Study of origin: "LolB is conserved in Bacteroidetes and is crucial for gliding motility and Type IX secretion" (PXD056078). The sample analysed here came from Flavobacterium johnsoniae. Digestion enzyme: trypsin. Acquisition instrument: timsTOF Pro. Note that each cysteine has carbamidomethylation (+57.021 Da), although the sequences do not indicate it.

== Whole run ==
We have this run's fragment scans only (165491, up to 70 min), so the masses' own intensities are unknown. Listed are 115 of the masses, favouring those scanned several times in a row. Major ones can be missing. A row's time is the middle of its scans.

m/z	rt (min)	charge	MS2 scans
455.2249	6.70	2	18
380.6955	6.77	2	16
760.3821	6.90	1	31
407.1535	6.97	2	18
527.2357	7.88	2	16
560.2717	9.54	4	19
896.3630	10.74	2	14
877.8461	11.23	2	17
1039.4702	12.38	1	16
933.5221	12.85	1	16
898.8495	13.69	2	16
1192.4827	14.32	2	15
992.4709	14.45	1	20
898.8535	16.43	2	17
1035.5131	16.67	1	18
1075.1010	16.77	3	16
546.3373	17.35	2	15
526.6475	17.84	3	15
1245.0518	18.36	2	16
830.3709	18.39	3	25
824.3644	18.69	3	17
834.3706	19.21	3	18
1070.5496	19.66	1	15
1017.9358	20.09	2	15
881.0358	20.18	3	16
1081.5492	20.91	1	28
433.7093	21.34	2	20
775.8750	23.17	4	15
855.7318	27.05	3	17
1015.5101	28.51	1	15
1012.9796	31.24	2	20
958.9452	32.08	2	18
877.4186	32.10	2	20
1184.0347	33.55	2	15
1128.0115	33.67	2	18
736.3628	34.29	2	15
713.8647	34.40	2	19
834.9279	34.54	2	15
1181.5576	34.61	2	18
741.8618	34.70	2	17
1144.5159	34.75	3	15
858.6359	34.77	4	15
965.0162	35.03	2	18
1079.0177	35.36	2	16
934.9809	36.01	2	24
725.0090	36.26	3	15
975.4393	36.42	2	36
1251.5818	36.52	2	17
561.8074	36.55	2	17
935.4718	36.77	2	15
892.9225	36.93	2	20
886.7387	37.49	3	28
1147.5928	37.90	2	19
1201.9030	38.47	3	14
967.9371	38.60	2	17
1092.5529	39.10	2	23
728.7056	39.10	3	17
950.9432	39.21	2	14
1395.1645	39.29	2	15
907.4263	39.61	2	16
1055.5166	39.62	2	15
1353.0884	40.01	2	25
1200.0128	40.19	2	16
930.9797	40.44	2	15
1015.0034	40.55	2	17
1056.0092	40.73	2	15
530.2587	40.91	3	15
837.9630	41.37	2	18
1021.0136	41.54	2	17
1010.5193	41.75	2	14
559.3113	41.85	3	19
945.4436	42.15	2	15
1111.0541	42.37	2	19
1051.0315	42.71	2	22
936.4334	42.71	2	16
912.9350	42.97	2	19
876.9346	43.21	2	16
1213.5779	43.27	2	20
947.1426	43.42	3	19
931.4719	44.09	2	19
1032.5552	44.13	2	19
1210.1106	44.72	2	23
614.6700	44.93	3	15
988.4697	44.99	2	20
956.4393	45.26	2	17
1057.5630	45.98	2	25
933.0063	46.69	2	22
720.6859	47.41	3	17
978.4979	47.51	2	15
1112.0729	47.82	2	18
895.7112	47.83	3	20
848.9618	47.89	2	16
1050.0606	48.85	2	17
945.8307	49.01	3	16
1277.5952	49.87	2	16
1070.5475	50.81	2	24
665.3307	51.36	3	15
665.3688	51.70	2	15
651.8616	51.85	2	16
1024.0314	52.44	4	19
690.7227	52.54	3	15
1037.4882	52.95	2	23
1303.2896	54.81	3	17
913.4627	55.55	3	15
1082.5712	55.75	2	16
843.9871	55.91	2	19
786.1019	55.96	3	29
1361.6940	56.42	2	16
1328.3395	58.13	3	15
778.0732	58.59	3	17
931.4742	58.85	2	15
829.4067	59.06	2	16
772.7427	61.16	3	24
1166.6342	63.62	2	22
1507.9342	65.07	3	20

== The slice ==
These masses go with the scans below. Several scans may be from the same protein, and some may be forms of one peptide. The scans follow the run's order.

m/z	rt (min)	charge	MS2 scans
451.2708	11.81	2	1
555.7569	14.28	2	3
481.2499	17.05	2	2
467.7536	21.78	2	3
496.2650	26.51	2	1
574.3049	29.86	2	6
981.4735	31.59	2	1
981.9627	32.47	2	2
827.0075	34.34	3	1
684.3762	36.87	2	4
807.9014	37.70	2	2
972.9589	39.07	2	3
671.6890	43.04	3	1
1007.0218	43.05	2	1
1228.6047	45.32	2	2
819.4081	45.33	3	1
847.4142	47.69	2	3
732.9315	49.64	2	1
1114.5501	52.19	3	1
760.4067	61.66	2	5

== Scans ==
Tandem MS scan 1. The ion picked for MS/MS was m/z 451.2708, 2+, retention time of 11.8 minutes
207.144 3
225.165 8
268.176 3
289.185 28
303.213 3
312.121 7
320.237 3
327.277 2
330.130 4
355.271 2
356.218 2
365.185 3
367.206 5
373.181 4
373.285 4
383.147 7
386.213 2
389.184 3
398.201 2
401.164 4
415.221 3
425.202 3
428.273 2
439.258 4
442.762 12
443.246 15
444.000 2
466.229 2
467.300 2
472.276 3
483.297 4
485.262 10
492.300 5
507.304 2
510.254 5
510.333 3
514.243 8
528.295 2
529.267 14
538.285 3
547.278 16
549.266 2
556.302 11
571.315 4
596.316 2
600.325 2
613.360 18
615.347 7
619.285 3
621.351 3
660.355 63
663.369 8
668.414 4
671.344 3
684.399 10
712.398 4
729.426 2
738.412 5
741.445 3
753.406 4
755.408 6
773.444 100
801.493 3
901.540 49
Interpreted peaks: y3 +AAK (289.185); y5 +EE (547.278); y6 +I (660.355); y7 +L (773.444); b3 +KLI (355.271); b5 +EE (613.360); b6 +A (684.399); y5-H2O (529.267); b7-NH3 (738.412); a3 (327.277); parent-NH3²⁺ (442.762); parent (901.540); internal EEA-H2O (312.121); internal EEA (330.130); internal LIE (356.218); internal LIEE (485.262)
Proposed sequence: KLIEEAAK (0.99)

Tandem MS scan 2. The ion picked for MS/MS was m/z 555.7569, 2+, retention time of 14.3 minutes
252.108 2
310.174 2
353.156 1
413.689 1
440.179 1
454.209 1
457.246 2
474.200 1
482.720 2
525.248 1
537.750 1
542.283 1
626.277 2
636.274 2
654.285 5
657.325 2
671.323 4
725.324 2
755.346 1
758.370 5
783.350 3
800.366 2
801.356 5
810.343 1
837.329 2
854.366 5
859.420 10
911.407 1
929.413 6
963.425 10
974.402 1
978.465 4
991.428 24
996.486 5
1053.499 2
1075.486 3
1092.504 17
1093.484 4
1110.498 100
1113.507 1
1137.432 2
Interpreted peaks: y2 +YK (310.174); y3 +F (457.246); y5 +AE (657.325); y6 +T (758.370); y7 +T (859.420); y8 +H (996.486); y9 +G (1053.499); b3 +GGH (252.108); b4 +T (353.156); b5 +T (454.209); b6 +A (525.248); b7 +E (654.285); b8 +F (801.356); b9²⁺ +Y (482.720); y8-H2O (978.465); b7-H2O (636.274); b8-H2O (783.350); internal EFY (440.179)
Proposed sequence: GGHTTAEFYK (0.90)

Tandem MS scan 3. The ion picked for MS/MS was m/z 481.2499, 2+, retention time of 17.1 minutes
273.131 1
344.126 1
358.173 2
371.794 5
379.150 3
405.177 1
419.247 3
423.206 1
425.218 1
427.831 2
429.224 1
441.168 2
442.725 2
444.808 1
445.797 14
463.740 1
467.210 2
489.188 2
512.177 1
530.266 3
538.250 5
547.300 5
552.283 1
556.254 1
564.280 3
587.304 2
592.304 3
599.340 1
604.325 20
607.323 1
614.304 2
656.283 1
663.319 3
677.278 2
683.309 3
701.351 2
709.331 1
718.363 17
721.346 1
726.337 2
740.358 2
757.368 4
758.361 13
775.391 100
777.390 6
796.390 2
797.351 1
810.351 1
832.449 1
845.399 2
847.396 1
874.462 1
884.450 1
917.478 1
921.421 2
Interpreted peaks: y3 +MLR (419.247); y4 +Q (547.300); y5 +G (604.325); y6 +N (718.363); y7 +G (775.391); y8 +V (874.462); b4 (358.173); y4-NH3 (530.266); y5-NH3 (587.304); y6-NH3 (701.351); y7-NH3 (758.361); y8-NH3²⁺ (429.224); b7-H2O (656.283)
Proposed sequence: SVGNGQMLR (0.99)

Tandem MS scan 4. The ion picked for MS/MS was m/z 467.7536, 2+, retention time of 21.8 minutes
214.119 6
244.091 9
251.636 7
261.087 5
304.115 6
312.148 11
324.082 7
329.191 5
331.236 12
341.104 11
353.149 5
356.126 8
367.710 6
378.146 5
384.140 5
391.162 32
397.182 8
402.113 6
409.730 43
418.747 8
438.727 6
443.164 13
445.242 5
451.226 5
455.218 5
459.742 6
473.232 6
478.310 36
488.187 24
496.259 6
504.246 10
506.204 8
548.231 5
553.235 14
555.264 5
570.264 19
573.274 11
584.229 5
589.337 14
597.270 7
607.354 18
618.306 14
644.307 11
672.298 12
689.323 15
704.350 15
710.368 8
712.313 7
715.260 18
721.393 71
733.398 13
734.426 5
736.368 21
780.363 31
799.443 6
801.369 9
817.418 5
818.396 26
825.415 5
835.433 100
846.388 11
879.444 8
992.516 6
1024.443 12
Interpreted peaks: y3 +LAK (331.236); y4 +F (478.310); y5 +E (607.354); y6 +N (721.393); y7 +N (835.433); b2 +VN (214.119); y5-H2O (589.337); y6-NH3 (704.350); y7-H2O (817.418); y7-NH3 (818.396); internal NEF (391.162); internal NEFL (504.246)
Proposed sequence: VNNEFLAK (0.99)

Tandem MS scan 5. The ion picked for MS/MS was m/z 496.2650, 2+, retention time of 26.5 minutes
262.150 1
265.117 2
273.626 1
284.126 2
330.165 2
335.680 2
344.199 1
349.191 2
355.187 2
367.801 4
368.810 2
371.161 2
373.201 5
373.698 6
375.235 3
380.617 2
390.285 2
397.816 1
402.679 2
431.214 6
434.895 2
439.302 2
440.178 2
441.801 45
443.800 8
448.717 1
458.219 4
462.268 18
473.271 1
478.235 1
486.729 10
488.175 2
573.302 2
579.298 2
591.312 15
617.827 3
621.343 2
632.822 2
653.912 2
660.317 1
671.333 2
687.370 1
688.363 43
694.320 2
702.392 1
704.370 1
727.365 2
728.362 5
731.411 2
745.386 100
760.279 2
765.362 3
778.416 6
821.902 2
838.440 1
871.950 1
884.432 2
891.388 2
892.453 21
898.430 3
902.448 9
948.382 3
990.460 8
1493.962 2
Interpreted peaks: y2 +SR (262.150); y3 +I (375.235); y4 +S (462.268); y5 +E (591.312); y6 +P (688.363); y7 +G (745.386); y8 +F (892.453); y5-H2O (573.302); y6-NH3 (671.333); y6-H2O²⁺ (335.680); y7-NH3 (728.362); internal GPE (284.126); internal ESI (330.165)
Proposed sequence: VFGPESISR (0.99)

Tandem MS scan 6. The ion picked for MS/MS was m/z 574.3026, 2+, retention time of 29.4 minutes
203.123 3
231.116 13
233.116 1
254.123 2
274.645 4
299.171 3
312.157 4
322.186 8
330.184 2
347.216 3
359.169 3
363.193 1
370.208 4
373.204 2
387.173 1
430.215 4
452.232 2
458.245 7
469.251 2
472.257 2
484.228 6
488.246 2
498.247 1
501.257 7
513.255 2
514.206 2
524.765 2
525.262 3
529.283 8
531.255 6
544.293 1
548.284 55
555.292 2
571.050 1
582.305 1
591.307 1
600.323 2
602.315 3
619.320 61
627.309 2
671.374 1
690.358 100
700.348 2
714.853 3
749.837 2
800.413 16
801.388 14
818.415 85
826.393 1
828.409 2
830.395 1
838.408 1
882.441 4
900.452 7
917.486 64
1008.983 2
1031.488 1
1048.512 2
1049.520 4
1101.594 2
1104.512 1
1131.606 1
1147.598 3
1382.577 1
Interpreted peaks: y2 +FR (322.186); y4 +PE (548.284); y5 +A (619.320); y6 +A (690.358); y7 +Q (818.415); y8 +V (917.486); y9 +M (1048.512); y9²⁺ (524.765); b2 +VM (231.116); b3 +V (330.184); b4 +Q (458.245); b5 +A (529.283); b6 +A (600.323); y4-NH3 (531.255); y7-H2O (800.413); y7-NH3 (801.388); y8-NH3 (900.452); y9-NH3 (1031.488); b6-H2O (582.305); a2 (203.123); parent (1147.598); internal VQA (299.171); internal VQAA (370.208); internal MVQA (430.215)
Proposed sequence: VMVQAAPEFR (0.99)

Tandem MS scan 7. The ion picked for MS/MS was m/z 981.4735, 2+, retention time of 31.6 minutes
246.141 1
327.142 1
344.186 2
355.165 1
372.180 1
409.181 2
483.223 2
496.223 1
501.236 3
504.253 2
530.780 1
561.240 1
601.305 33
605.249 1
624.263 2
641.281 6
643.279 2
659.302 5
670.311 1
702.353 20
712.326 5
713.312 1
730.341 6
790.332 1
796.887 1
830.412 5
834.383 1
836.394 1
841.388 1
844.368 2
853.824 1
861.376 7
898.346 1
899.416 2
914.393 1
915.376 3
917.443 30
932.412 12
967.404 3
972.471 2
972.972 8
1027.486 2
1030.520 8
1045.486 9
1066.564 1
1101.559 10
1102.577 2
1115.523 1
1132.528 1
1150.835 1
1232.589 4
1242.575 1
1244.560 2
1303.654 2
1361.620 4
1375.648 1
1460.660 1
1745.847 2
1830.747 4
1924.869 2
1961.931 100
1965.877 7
Interpreted peaks: y5 (504.253); y6 +P (601.305); y7 +T (702.353); y8 +Q (830.412); y9 +S (917.443); y10 +I (1030.520); y11 +A (1101.559); y12 +M (1232.589); y13 +A (1303.654); b5 (501.236); b7 +SA (659.302); b8 +A (730.341); b9 +M (861.376); b10 +A (932.412); b11 +I (1045.486); b12 +S (1132.528); b14 +QT (1361.620); y9-H2O (899.416); y17-H2O²⁺ (836.394); b4-NH3 (355.165); b5-H2O (483.223); b7-H2O (641.281); b8-H2O (712.326); b8-NH3 (713.312); b10-H2O (914.393); b10-NH3 (915.376); b11-H2O (1027.486); b12-NH3 (1115.523); b13-H2O (1242.575); parent-H2O²⁺ (972.471); parent-NH3²⁺ (972.972); parent (1961.931)
Proposed sequence: TNGVESAAMAISQTPGSNAR (0.99)

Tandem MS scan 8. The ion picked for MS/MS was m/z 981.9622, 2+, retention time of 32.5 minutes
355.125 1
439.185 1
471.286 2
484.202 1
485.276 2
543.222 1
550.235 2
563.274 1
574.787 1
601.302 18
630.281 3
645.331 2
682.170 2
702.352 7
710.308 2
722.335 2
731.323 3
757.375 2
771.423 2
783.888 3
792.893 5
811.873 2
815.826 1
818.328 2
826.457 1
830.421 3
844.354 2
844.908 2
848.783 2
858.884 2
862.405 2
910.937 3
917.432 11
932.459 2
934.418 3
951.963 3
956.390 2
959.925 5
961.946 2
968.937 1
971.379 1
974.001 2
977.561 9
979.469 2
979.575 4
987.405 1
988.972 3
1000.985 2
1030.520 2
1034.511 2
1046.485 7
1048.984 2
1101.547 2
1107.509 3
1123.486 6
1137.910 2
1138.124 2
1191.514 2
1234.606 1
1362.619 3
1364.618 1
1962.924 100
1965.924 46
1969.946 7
Against scan 7, this peptide measures about 0.98 Da heavier. Shared peaks include that scan's y6, y7, y8, y9, y10 and y11. Shifted by that mass: scan 7's b8 to 731.323, b11 to 1046.485, b14 to 1362.619.
Interpreted peaks: y6 (601.302); y7 +T (702.352); y8 +Q (830.421); y9 +S (917.432); y10 +I (1030.520); y11 +A (1101.547); b8 (731.323); b11 +MAI (1046.485); b14 +SQT (1362.619); b5-H2O (484.202); b9-H2O (844.354); parent (1962.924)
Proposed sequence: TN[+0.9840]GVESAAMAISQTPGSNAR (0.80) or none of these (0.20)

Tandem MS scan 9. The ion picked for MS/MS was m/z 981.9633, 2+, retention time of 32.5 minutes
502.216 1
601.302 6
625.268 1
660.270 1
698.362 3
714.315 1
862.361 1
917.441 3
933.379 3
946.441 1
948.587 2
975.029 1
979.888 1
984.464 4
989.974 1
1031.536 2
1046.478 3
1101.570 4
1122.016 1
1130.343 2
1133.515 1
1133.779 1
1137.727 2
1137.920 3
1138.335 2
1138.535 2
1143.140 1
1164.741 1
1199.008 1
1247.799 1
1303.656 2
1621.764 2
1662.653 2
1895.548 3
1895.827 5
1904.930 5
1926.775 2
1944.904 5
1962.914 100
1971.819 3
Against scan 7, this peptide measures about 0.98 Da heavier. Shared peaks include that scan's y6, y9, y11 and y13. Moved by the same mass: scan 7's b5 to 502.216, b9 to 862.361, b11 to 1046.478, b12 to 1133.515.
Interpreted peaks: y6 (601.302); y9 +SQT (917.441); y11 +AI (1101.570); y13 +AM (1303.656); b5 (502.216); b9 (862.361); b11 +AI (1046.478); b12 +S (1133.515); parent (1962.914)
Proposed sequence: TN[+0.9840]GVESAAMAISQTPGSNAR (0.80) or none of these (0.20)

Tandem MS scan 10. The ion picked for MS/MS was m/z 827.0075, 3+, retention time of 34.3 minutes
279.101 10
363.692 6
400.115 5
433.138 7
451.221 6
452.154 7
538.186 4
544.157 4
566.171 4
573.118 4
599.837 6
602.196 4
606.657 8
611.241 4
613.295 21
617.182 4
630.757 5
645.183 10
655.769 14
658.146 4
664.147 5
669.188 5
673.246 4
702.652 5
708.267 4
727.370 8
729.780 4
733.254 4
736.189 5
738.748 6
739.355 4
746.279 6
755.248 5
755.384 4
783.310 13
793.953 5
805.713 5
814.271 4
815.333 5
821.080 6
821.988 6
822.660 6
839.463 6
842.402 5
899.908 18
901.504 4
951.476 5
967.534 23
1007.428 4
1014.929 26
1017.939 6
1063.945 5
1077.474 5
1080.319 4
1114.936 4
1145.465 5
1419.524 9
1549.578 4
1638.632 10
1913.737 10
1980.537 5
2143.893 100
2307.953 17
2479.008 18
Interpreted peaks: y5 (613.295); y6²⁺ +I (363.692); y7 +L (839.463); y8 +Q (967.534); y12²⁺ (727.370); y14²⁺ +DD (842.402); y15²⁺ +D (899.908); y17²⁺ +DD (1014.929); y18 +D (2143.893); b5 (566.171); y18-NH3²⁺ (1063.945); y19-NH3²⁺ (1145.465); b4-H2O (433.138); parent (2479.008); internal YD (279.101)
Proposed sequence: DGYDDDDDDEDEIQLIEAHKE (0.99)

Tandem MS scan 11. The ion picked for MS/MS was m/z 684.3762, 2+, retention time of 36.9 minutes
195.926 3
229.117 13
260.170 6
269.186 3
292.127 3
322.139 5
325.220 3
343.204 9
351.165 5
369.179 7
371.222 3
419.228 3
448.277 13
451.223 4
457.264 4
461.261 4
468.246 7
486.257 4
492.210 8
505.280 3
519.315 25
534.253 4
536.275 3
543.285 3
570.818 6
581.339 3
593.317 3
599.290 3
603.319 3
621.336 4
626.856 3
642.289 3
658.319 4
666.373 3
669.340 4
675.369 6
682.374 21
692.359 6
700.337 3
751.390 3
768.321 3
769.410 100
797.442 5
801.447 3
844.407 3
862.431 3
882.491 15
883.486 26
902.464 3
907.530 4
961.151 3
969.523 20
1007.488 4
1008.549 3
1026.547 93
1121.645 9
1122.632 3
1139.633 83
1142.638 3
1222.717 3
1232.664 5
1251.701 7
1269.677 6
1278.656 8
Interpreted peaks: y4 (448.277); y5 +A (519.315); y6 +Y (682.374); y7 +S (769.410); y8 +L (882.491); y9 +S (969.523); y10 +G (1026.547); y11 +L (1139.633); b2 +VE (229.117); b5 +LGS (486.257); y7-H2O (751.390); y10-H2O (1008.549); b5-H2O (468.246); b9-H2O (902.464); parent-H2O²⁺ (675.369); internal SYA (322.139)
Proposed sequence: VELGSLSYASTIK (0.99)

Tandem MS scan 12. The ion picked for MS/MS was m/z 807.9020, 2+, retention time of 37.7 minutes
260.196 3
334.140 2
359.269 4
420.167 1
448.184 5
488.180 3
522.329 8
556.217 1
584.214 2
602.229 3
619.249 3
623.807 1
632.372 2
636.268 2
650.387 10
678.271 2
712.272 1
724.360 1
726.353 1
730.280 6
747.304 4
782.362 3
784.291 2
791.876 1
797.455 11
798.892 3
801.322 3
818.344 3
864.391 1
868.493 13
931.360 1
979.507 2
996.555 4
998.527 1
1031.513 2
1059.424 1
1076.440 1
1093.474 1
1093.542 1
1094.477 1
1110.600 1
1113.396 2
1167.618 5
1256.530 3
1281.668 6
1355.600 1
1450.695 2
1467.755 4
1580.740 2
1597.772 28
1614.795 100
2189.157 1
Interpreted peaks: y2 +IK (260.196); y3 +V (359.269); y4 +Y (522.329); y5 +Q (650.387); y6 +F (797.455); y7 +A (868.493); y8 +Q (996.555); y9 +N (1110.600); y10 +G (1167.618); y11 +N (1281.668); b3 +FGE (334.140); b4 +N (448.184); b6 +GN (619.249); b7 +Q (747.304); b8 +A (818.344); b10 +FQ (1093.474); b11 +Y (1256.530); b12 +V (1355.600); b5-NH3 (488.180); b6-NH3 (602.229); b7-NH3 (730.280); b8-NH3 (801.322); b10-NH3 (1076.440); b13-H2O (1450.695); parent-H2O²⁺ (798.892); parent (1614.795); b10+i (1094.477)
Proposed sequence: FGENGNQAFQYVIK (0.99)

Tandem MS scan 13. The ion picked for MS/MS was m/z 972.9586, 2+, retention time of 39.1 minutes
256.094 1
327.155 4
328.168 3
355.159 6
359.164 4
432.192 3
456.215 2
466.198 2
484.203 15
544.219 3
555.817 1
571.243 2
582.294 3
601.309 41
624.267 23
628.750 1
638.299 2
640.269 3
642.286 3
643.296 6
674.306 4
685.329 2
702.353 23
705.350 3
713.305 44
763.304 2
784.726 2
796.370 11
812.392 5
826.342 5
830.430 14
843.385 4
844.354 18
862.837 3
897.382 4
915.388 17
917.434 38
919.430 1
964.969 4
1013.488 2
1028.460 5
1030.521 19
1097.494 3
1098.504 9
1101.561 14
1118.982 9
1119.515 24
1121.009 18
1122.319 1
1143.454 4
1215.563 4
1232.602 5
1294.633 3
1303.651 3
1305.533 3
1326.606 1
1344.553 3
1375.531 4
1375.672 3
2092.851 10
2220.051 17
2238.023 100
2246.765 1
Relative to scan 7, this peptide measures about 17.03 Da lighter. Recurring here: scan 7's y6, y7, y9, y10, y11, y12 and y13. Moved by the same mass: that scan's b5 to 484.203, b8 to 713.305, b9 to 844.354, b10 to 915.388, b11 to 1028.460.
Interpreted peaks: y6 (601.309); y7 +T (702.353); y9 +SQ (917.434); y10 +I (1030.521); y11 +A (1101.561); y12 +M (1232.602); y13 +A (1303.651); b3 +TN[-17.0265]G (256.094); b4 +V (355.159); b5 +E (484.203); b6 +S (571.243); b8 +AA (713.305); b9 +M (844.354); b10 +A (915.388); b11 +I (1028.460); y7-NH3 (685.329); y8-H2O (812.392); y10-NH3 (1013.488); y12-NH3 (1215.563); b5-H2O (466.198); b7-H2O (624.267); b9-H2O (826.342); b10-H2O (897.382); b12-H2O (1097.494); b14-H2O (1326.606)
Proposed sequence: TN[-17.0265]GVESAAMAISQTPGSNAR (0.70) or none of these (0.30)

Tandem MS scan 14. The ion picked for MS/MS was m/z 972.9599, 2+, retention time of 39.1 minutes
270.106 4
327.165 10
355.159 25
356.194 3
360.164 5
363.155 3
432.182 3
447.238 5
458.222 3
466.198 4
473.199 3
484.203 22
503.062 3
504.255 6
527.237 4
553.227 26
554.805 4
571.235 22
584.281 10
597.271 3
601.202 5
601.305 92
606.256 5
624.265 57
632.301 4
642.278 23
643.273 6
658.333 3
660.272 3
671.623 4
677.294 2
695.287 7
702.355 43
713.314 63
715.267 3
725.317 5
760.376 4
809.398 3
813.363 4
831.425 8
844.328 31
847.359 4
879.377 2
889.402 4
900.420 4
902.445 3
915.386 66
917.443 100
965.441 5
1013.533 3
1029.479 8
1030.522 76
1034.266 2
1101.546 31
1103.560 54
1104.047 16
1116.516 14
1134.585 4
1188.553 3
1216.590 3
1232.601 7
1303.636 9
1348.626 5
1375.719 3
Compared with scan 7, this peptide measures about 17.03 Da lighter. The peaks in common include that scan's y5, y6, y7, y9, y10, y11, y12 and y13. Moved by the same mass: that scan's b5 to 484.203, b7 to 642.278, b8 to 713.314, b10 to 915.386.
Interpreted peaks: y4 (447.238); y5 +G (504.255); y6 +P (601.305); y7 +T (702.355); y9 +SQ (917.443); y10 +I (1030.522); y11 +A (1101.546); y12 +M (1232.601); y13 +A (1303.636); b4 (355.159); b5 +E (484.203); b6 +S (571.235); b7 +A (642.278); b8 +A (713.314); b10 +MA (915.386); y6-NH3 (584.281); y9-NH3 (900.420); b5-H2O (466.198); b6-H2O (553.227); b7-H2O (624.265); b8-H2O (695.287); a4 (327.165)
Proposed sequence: TN[-17.0265]GVESAAMAISQTPGSNAR (0.70) or none of these (0.30)

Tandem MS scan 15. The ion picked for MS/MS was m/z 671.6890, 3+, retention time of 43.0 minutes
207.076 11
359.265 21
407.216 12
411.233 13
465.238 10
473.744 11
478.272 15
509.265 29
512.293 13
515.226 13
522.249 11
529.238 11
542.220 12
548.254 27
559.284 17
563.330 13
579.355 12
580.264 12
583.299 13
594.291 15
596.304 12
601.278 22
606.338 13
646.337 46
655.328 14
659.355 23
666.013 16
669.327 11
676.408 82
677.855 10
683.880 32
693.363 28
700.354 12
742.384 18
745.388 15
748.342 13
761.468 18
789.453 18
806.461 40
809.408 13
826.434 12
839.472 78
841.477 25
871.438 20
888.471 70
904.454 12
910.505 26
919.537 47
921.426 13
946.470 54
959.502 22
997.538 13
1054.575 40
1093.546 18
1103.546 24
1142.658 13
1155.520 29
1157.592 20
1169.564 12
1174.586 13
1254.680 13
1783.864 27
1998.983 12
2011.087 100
Interpreted peaks: y3 +IVK (359.265); y6 +SMV (676.408); y7 +Y (839.472); y8 +A (910.505); y9 +S (997.538); y10 +G (1054.575); y14²⁺ (677.855); b6 (659.355); b9 +TAG (888.471); b10 +A (959.502); b12 +GS (1103.546); b13 +A (1174.586); y7-H2O²⁺ (411.233); y12-NH3²⁺ (583.299); y18-NH3 (1783.864); b7-H2O (742.384); b9-NH3 (871.438); parent-NH3³⁺ (666.013)
Proposed sequence: IVGQNFTAGAGSAYSMVIVK (0.90)
Further peaks fit a co-eluting peptide: HVGAIQSLLFSNVSFQHK [z=3] - b6 (606.338); b9 (919.537); y8 (946.470); y9 (1093.546)

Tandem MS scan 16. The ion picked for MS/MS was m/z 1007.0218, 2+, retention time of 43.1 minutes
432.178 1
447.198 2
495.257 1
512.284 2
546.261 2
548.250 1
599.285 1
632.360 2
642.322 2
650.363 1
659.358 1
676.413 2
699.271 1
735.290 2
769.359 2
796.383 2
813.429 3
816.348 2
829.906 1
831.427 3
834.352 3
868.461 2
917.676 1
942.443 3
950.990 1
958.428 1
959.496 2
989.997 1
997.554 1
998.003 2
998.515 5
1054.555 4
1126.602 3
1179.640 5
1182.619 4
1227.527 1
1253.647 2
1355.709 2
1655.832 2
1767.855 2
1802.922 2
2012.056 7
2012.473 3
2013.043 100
Same neutral mass as scan 15, in a different charge state and at about the same time. Recurring here: that scan's b6, b10, y6, y9 and y10.
Interpreted peaks: y6 (676.413); y9 +SAY (997.554); y10 +G (1054.555); y12 +GA (1182.619); y13 +A (1253.647); b5 (512.284); b6 +F (659.358); b8 +TA (831.427); b10 +GA (959.496); b18 (1767.855); b5-NH3 (495.257); b6-NH3 (642.322); b8-H2O (813.429); parent-H2O²⁺ (998.003); parent-NH3²⁺ (998.515); parent (2013.043)
Proposed sequence: IVGQNFTAGAGSAYSMVIVK (0.90)

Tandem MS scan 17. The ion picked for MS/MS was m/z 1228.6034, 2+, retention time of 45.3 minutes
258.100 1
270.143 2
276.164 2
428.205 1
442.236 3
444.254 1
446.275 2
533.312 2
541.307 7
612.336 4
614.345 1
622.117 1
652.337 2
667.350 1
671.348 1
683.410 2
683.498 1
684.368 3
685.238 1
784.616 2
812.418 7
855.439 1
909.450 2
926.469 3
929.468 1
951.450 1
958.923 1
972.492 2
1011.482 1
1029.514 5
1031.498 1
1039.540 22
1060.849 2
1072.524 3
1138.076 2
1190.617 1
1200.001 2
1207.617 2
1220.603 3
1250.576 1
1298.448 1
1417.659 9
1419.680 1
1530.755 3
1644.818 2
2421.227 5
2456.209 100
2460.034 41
Interpreted peaks: y2 +TR (276.164); y4 +GL (446.275); y5 +S (533.312); y8 +YEF (972.492); y9 +G (1029.514); y13 (1417.659); y14 +L (1530.755); y15 +N (1644.818); y20²⁺ (1072.524); b4 (442.236); b5 +V (541.307); b6 +A (612.336); b8 +AE (812.418); b9 +N (926.469); b10 +L (1039.540); b12 +PA (1207.617); y9-H2O (1011.482); b9-NH3 (909.450); b12-NH3 (1190.617); parent (2456.209)
Proposed sequence: AIQEVAAENLPAGYGYEFSGLTR (0.99)

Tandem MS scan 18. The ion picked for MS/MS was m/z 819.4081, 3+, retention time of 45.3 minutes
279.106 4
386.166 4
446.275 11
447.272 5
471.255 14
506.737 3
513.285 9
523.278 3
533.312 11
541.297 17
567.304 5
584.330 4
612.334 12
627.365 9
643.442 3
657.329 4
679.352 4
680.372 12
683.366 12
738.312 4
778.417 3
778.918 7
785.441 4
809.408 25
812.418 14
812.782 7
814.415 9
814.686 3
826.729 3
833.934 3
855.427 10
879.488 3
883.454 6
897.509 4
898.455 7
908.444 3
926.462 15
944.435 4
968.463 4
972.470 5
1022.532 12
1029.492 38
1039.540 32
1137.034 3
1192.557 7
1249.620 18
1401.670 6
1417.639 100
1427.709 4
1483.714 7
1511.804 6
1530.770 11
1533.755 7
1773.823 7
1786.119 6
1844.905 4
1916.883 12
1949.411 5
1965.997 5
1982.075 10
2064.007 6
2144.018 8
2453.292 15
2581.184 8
Same neutral mass as scan 17, in a different charge state and at about the same time. The peaks in common include scan 17's b8, b9, b10, y4, y5, y8, y9 and y14.
Interpreted peaks: y4 (446.275); y5 +S (533.312); y6 +F (680.372); y7 +E (809.408); y8 +Y (972.470); y9 +G (1029.492); y10 +Y (1192.557); y14 (1530.770); y16 +EN (1773.823); y17 +A (1844.905); y20 +EVA (2144.018); b5 (541.297); b6 +A (612.334); b7 +A (683.366); b8 +E (812.418); b9 +N (926.462); b10 +L (1039.540); b14 (1427.709); y9-NH3²⁺ (506.737); b5-H2O (523.278); b9-H2O (908.444); b10-NH3 (1022.532); a9 (898.455); internal AAEN (386.166)
Proposed sequence: AIQEVAAENLPAGYGYEFSGLTR (0.99)

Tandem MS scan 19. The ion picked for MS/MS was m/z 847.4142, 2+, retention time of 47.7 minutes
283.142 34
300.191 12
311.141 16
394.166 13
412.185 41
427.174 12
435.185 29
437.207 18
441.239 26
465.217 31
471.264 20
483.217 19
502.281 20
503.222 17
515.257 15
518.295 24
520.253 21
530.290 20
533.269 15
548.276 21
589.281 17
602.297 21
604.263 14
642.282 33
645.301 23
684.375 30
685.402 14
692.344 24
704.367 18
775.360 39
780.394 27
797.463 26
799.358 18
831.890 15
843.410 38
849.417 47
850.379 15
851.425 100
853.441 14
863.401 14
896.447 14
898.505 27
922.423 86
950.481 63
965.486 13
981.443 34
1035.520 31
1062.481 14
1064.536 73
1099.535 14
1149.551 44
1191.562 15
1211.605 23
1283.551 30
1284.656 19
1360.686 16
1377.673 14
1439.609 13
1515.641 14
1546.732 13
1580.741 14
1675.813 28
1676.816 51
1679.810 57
Interpreted peaks: y5 (518.295); y7 +FD (780.394); y8 +A (851.425); y9 +V (950.481); y10 +N (1064.536); y11 +F (1211.605); y13²⁺ +TA (692.344); y14 +Y (1546.732); b2 +FY (311.141); b3 +T (412.185); b4 +A (483.217); b7 +FNV (843.410); b4-H2O (465.217); b8-H2O (896.447); a2 (283.142)
Proposed sequence: FYTAFNVAFDNVTGK (0.99)
Further peaks fit a co-eluting peptide: VNNLTDELYFNGYTTINVQAPR [z=3] - y4 (471.264); y6 (684.375); y7 (797.463); y8 (898.505)

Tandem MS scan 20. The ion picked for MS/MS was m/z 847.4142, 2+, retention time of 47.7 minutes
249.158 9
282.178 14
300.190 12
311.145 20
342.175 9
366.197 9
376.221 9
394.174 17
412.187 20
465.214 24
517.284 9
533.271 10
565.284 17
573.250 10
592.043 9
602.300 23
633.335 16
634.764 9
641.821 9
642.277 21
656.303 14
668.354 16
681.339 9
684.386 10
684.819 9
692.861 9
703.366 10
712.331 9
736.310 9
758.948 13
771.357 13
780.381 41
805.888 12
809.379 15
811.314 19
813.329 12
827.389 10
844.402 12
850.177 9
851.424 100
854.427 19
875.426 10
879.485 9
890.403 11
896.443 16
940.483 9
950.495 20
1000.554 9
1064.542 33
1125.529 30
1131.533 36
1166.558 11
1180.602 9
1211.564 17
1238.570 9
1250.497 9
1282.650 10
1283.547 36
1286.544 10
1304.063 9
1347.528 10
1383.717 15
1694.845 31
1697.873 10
The same precursor as scan 19 and at about the same time. Recurring here: that scan's b2, b3, y7, y8, y9 and y10.
Interpreted peaks: y7 (780.381); y8 +A (851.424); y9 +V (950.495); y10 +N (1064.542); y12 +AF (1282.650); y12²⁺ (641.821); y13 +T (1383.717); b2 +FY (311.145); b3 +T (412.187); b3-H2O (394.174); b4-H2O (465.214); b8-H2O (896.443)
Proposed sequence: FYTAFNVAFDNVTGK (0.90)

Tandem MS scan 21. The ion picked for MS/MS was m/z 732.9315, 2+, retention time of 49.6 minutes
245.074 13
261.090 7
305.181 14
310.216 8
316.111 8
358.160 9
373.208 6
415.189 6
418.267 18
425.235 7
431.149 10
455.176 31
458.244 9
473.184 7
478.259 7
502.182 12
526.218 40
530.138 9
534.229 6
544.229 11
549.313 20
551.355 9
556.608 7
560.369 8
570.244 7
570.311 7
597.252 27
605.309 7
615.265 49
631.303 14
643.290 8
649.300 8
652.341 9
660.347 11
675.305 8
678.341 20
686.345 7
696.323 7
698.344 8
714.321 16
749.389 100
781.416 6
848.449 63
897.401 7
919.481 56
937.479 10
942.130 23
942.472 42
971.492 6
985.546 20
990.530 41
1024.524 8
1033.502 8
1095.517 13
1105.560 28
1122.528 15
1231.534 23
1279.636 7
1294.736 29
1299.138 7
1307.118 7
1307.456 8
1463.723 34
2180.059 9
Interpreted peaks: y10 (985.546); y13 +PIV (1294.736)
Proposed sequence: GLPIVQAAIEGAVAR (0.60) or none of these (0.40)
Further peaks fit a co-eluting peptide: EDLDAAVAEMLASK [z=2] - y3 (305.181); b3 (358.160); y4 (418.267); b4 (473.184); b5 (544.229); b6 (615.265); y7 (749.389); y8 (848.449); y10 (990.530); y11 (1105.560)

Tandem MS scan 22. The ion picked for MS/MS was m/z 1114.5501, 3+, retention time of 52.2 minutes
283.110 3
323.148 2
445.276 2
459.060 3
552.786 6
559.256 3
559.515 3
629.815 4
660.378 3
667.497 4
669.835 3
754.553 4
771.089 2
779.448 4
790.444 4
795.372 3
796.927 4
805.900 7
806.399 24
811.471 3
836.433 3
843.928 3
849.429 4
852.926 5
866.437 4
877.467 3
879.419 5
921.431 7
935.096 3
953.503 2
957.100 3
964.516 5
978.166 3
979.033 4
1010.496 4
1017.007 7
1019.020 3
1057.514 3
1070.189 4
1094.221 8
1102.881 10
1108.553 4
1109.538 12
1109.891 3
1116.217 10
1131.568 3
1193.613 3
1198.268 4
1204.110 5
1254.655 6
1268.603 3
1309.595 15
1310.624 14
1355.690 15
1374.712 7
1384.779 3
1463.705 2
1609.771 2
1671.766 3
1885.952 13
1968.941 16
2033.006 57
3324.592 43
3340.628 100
Interpreted peaks: y4 (445.276); y17 (1968.941); b15²⁺ (866.437); b17 +PG (1885.952); b18 +F (2033.006); b18²⁺ (1017.007); b11-H2O (1254.655); b12-H2O (1355.690); parent-H2O³⁺ (1108.553)
Proposed sequence: LAERPEIQYATTPFNPGFPQYMMDVNLAK (0.60) or none of these (0.40)

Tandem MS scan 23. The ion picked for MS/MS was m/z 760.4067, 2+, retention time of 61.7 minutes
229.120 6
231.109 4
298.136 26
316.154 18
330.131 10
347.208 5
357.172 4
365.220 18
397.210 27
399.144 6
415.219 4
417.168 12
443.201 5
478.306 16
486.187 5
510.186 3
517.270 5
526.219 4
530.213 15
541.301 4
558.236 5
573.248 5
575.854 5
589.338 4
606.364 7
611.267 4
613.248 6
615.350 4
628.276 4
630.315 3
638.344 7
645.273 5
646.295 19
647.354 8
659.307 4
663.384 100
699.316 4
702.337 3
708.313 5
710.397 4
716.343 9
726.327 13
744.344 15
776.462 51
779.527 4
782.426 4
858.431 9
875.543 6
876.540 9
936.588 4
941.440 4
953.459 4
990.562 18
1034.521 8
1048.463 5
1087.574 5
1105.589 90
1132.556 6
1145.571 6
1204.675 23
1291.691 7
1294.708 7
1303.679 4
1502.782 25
Interpreted peaks: y3 +FAK (365.220); y4 +L (478.306); y5 +Q (606.364); y6 +G (663.384); y7 +I (776.462); y8 +V (875.543); y9 +D (990.562); y10 +D (1105.589); y11 +V (1204.675); y12 +S (1291.691); b2 +DL (229.120); b3 +S (316.154); b4 +V (415.219); b6 +DD (645.273); b7 +V (744.344); y3-H2O (347.208); y5-NH3 (589.338); y10-H2O (1087.574); b3-H2O (298.136); b4-H2O (397.210); b7-H2O (726.327); internal VDD (330.131)
Proposed sequence: DLSVDDVIGQLFAK (0.99)

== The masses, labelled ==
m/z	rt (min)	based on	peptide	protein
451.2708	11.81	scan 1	KLIEEAAK	Transporter, hydrophobe/amphiphile efflux-1 (HAE1) family (A5FCD3)
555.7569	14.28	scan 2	GGHTTAEFYK	Transporter, hydrophobe/amphiphile efflux-1 (HAE1) family (A5FCD3)
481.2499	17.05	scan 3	SVGNGQMLR	Transporter, hydrophobe/amphiphile efflux-1 (HAE1) family (A5FCD3)
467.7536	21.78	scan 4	VNNEFLAK	Transporter, hydrophobe/amphiphile efflux-1 (HAE1) family (A5FCD3)
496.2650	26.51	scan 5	VFGPESISR	Transporter, hydrophobe/amphiphile efflux-1 (HAE1) family (A5FCD3)
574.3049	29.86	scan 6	VMVQAAPEFR	Transporter, hydrophobe/amphiphile efflux-1 (HAE1) family (A5FCD3)
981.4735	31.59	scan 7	TNGVESAAMAISQTPGSNAR	Transporter, hydrophobe/amphiphile efflux-1 (HAE1) family (A5FCD3)
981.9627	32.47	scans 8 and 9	TN[+0.9840]GVESAAMAISQTPGSNAR (uncertain)	Transporter, hydrophobe/amphiphile efflux-1 (HAE1) family (A5FCD3), if the peptide is right
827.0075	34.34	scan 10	DGYDDDDDDEDEIQLIEAHKE	Transporter, hydrophobe/amphiphile efflux-1 (HAE1) family (A5FCD3)
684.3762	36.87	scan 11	VELGSLSYASTIK	Transporter, hydrophobe/amphiphile efflux-1 (HAE1) family (A5FCD3)
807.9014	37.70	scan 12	FGENGNQAFQYVIK	Transporter, hydrophobe/amphiphile efflux-1 (HAE1) family (A5FCD3)
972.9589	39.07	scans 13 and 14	TN[-17.0265]GVESAAMAISQTPGSNAR (uncertain)	Transporter, hydrophobe/amphiphile efflux-1 (HAE1) family (A5FCD3), if the peptide is right
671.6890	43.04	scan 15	IVGQNFTAGAGSAYSMVIVK	Transporter, hydrophobe/amphiphile efflux-1 (HAE1) family (A5FCD3)
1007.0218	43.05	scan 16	IVGQNFTAGAGSAYSMVIVK	Transporter, hydrophobe/amphiphile efflux-1 (HAE1) family (A5FCD3)
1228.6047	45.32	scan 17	AIQEVAAENLPAGYGYEFSGLTR	Transporter, hydrophobe/amphiphile efflux-1 (HAE1) family (A5FCD3)
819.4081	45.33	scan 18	AIQEVAAENLPAGYGYEFSGLTR	Transporter, hydrophobe/amphiphile efflux-1 (HAE1) family (A5FCD3)
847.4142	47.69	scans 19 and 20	FYTAFNVAFDNVTGK	Transporter, hydrophobe/amphiphile efflux-1 (HAE1) family (A5FCD3)
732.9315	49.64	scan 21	GLPIVQAAIEGAVAR (uncertain)	Transporter, hydrophobe/amphiphile efflux-1 (HAE1) family (A5FCD3), if the peptide is right
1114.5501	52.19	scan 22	LAERPEIQYATTPFNPGFPQYMMDVNLAK (uncertain)	Transporter, hydrophobe/amphiphile efflux-1 (HAE1) family (A5FCD3), if the peptide is right
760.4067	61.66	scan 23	DLSVDDVIGQLFAK	Transporter, hydrophobe/amphiphile efflux-1 (HAE1) family (A5FCD3)

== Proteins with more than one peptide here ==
- Scans 1, 2, 3, 4, 5, 6, 7, 10, 11, 12, 15, 16, 17, 18, 19, 20 and 23: 14 peptides of Transporter, hydrophobe/amphiphile efflux-1 (HAE1) family (Fjoh_4131, A5FCD3). These scans cover residues 220-233, 251-259, 266-298, 306-313, 512-526, 610-629, 637-650, 684-701, 766-775, 805-813, 838-860 and 1037-1057 of its 1057 residues. Scans 8, 9, 13, 14, 21 and 22 may belong here too.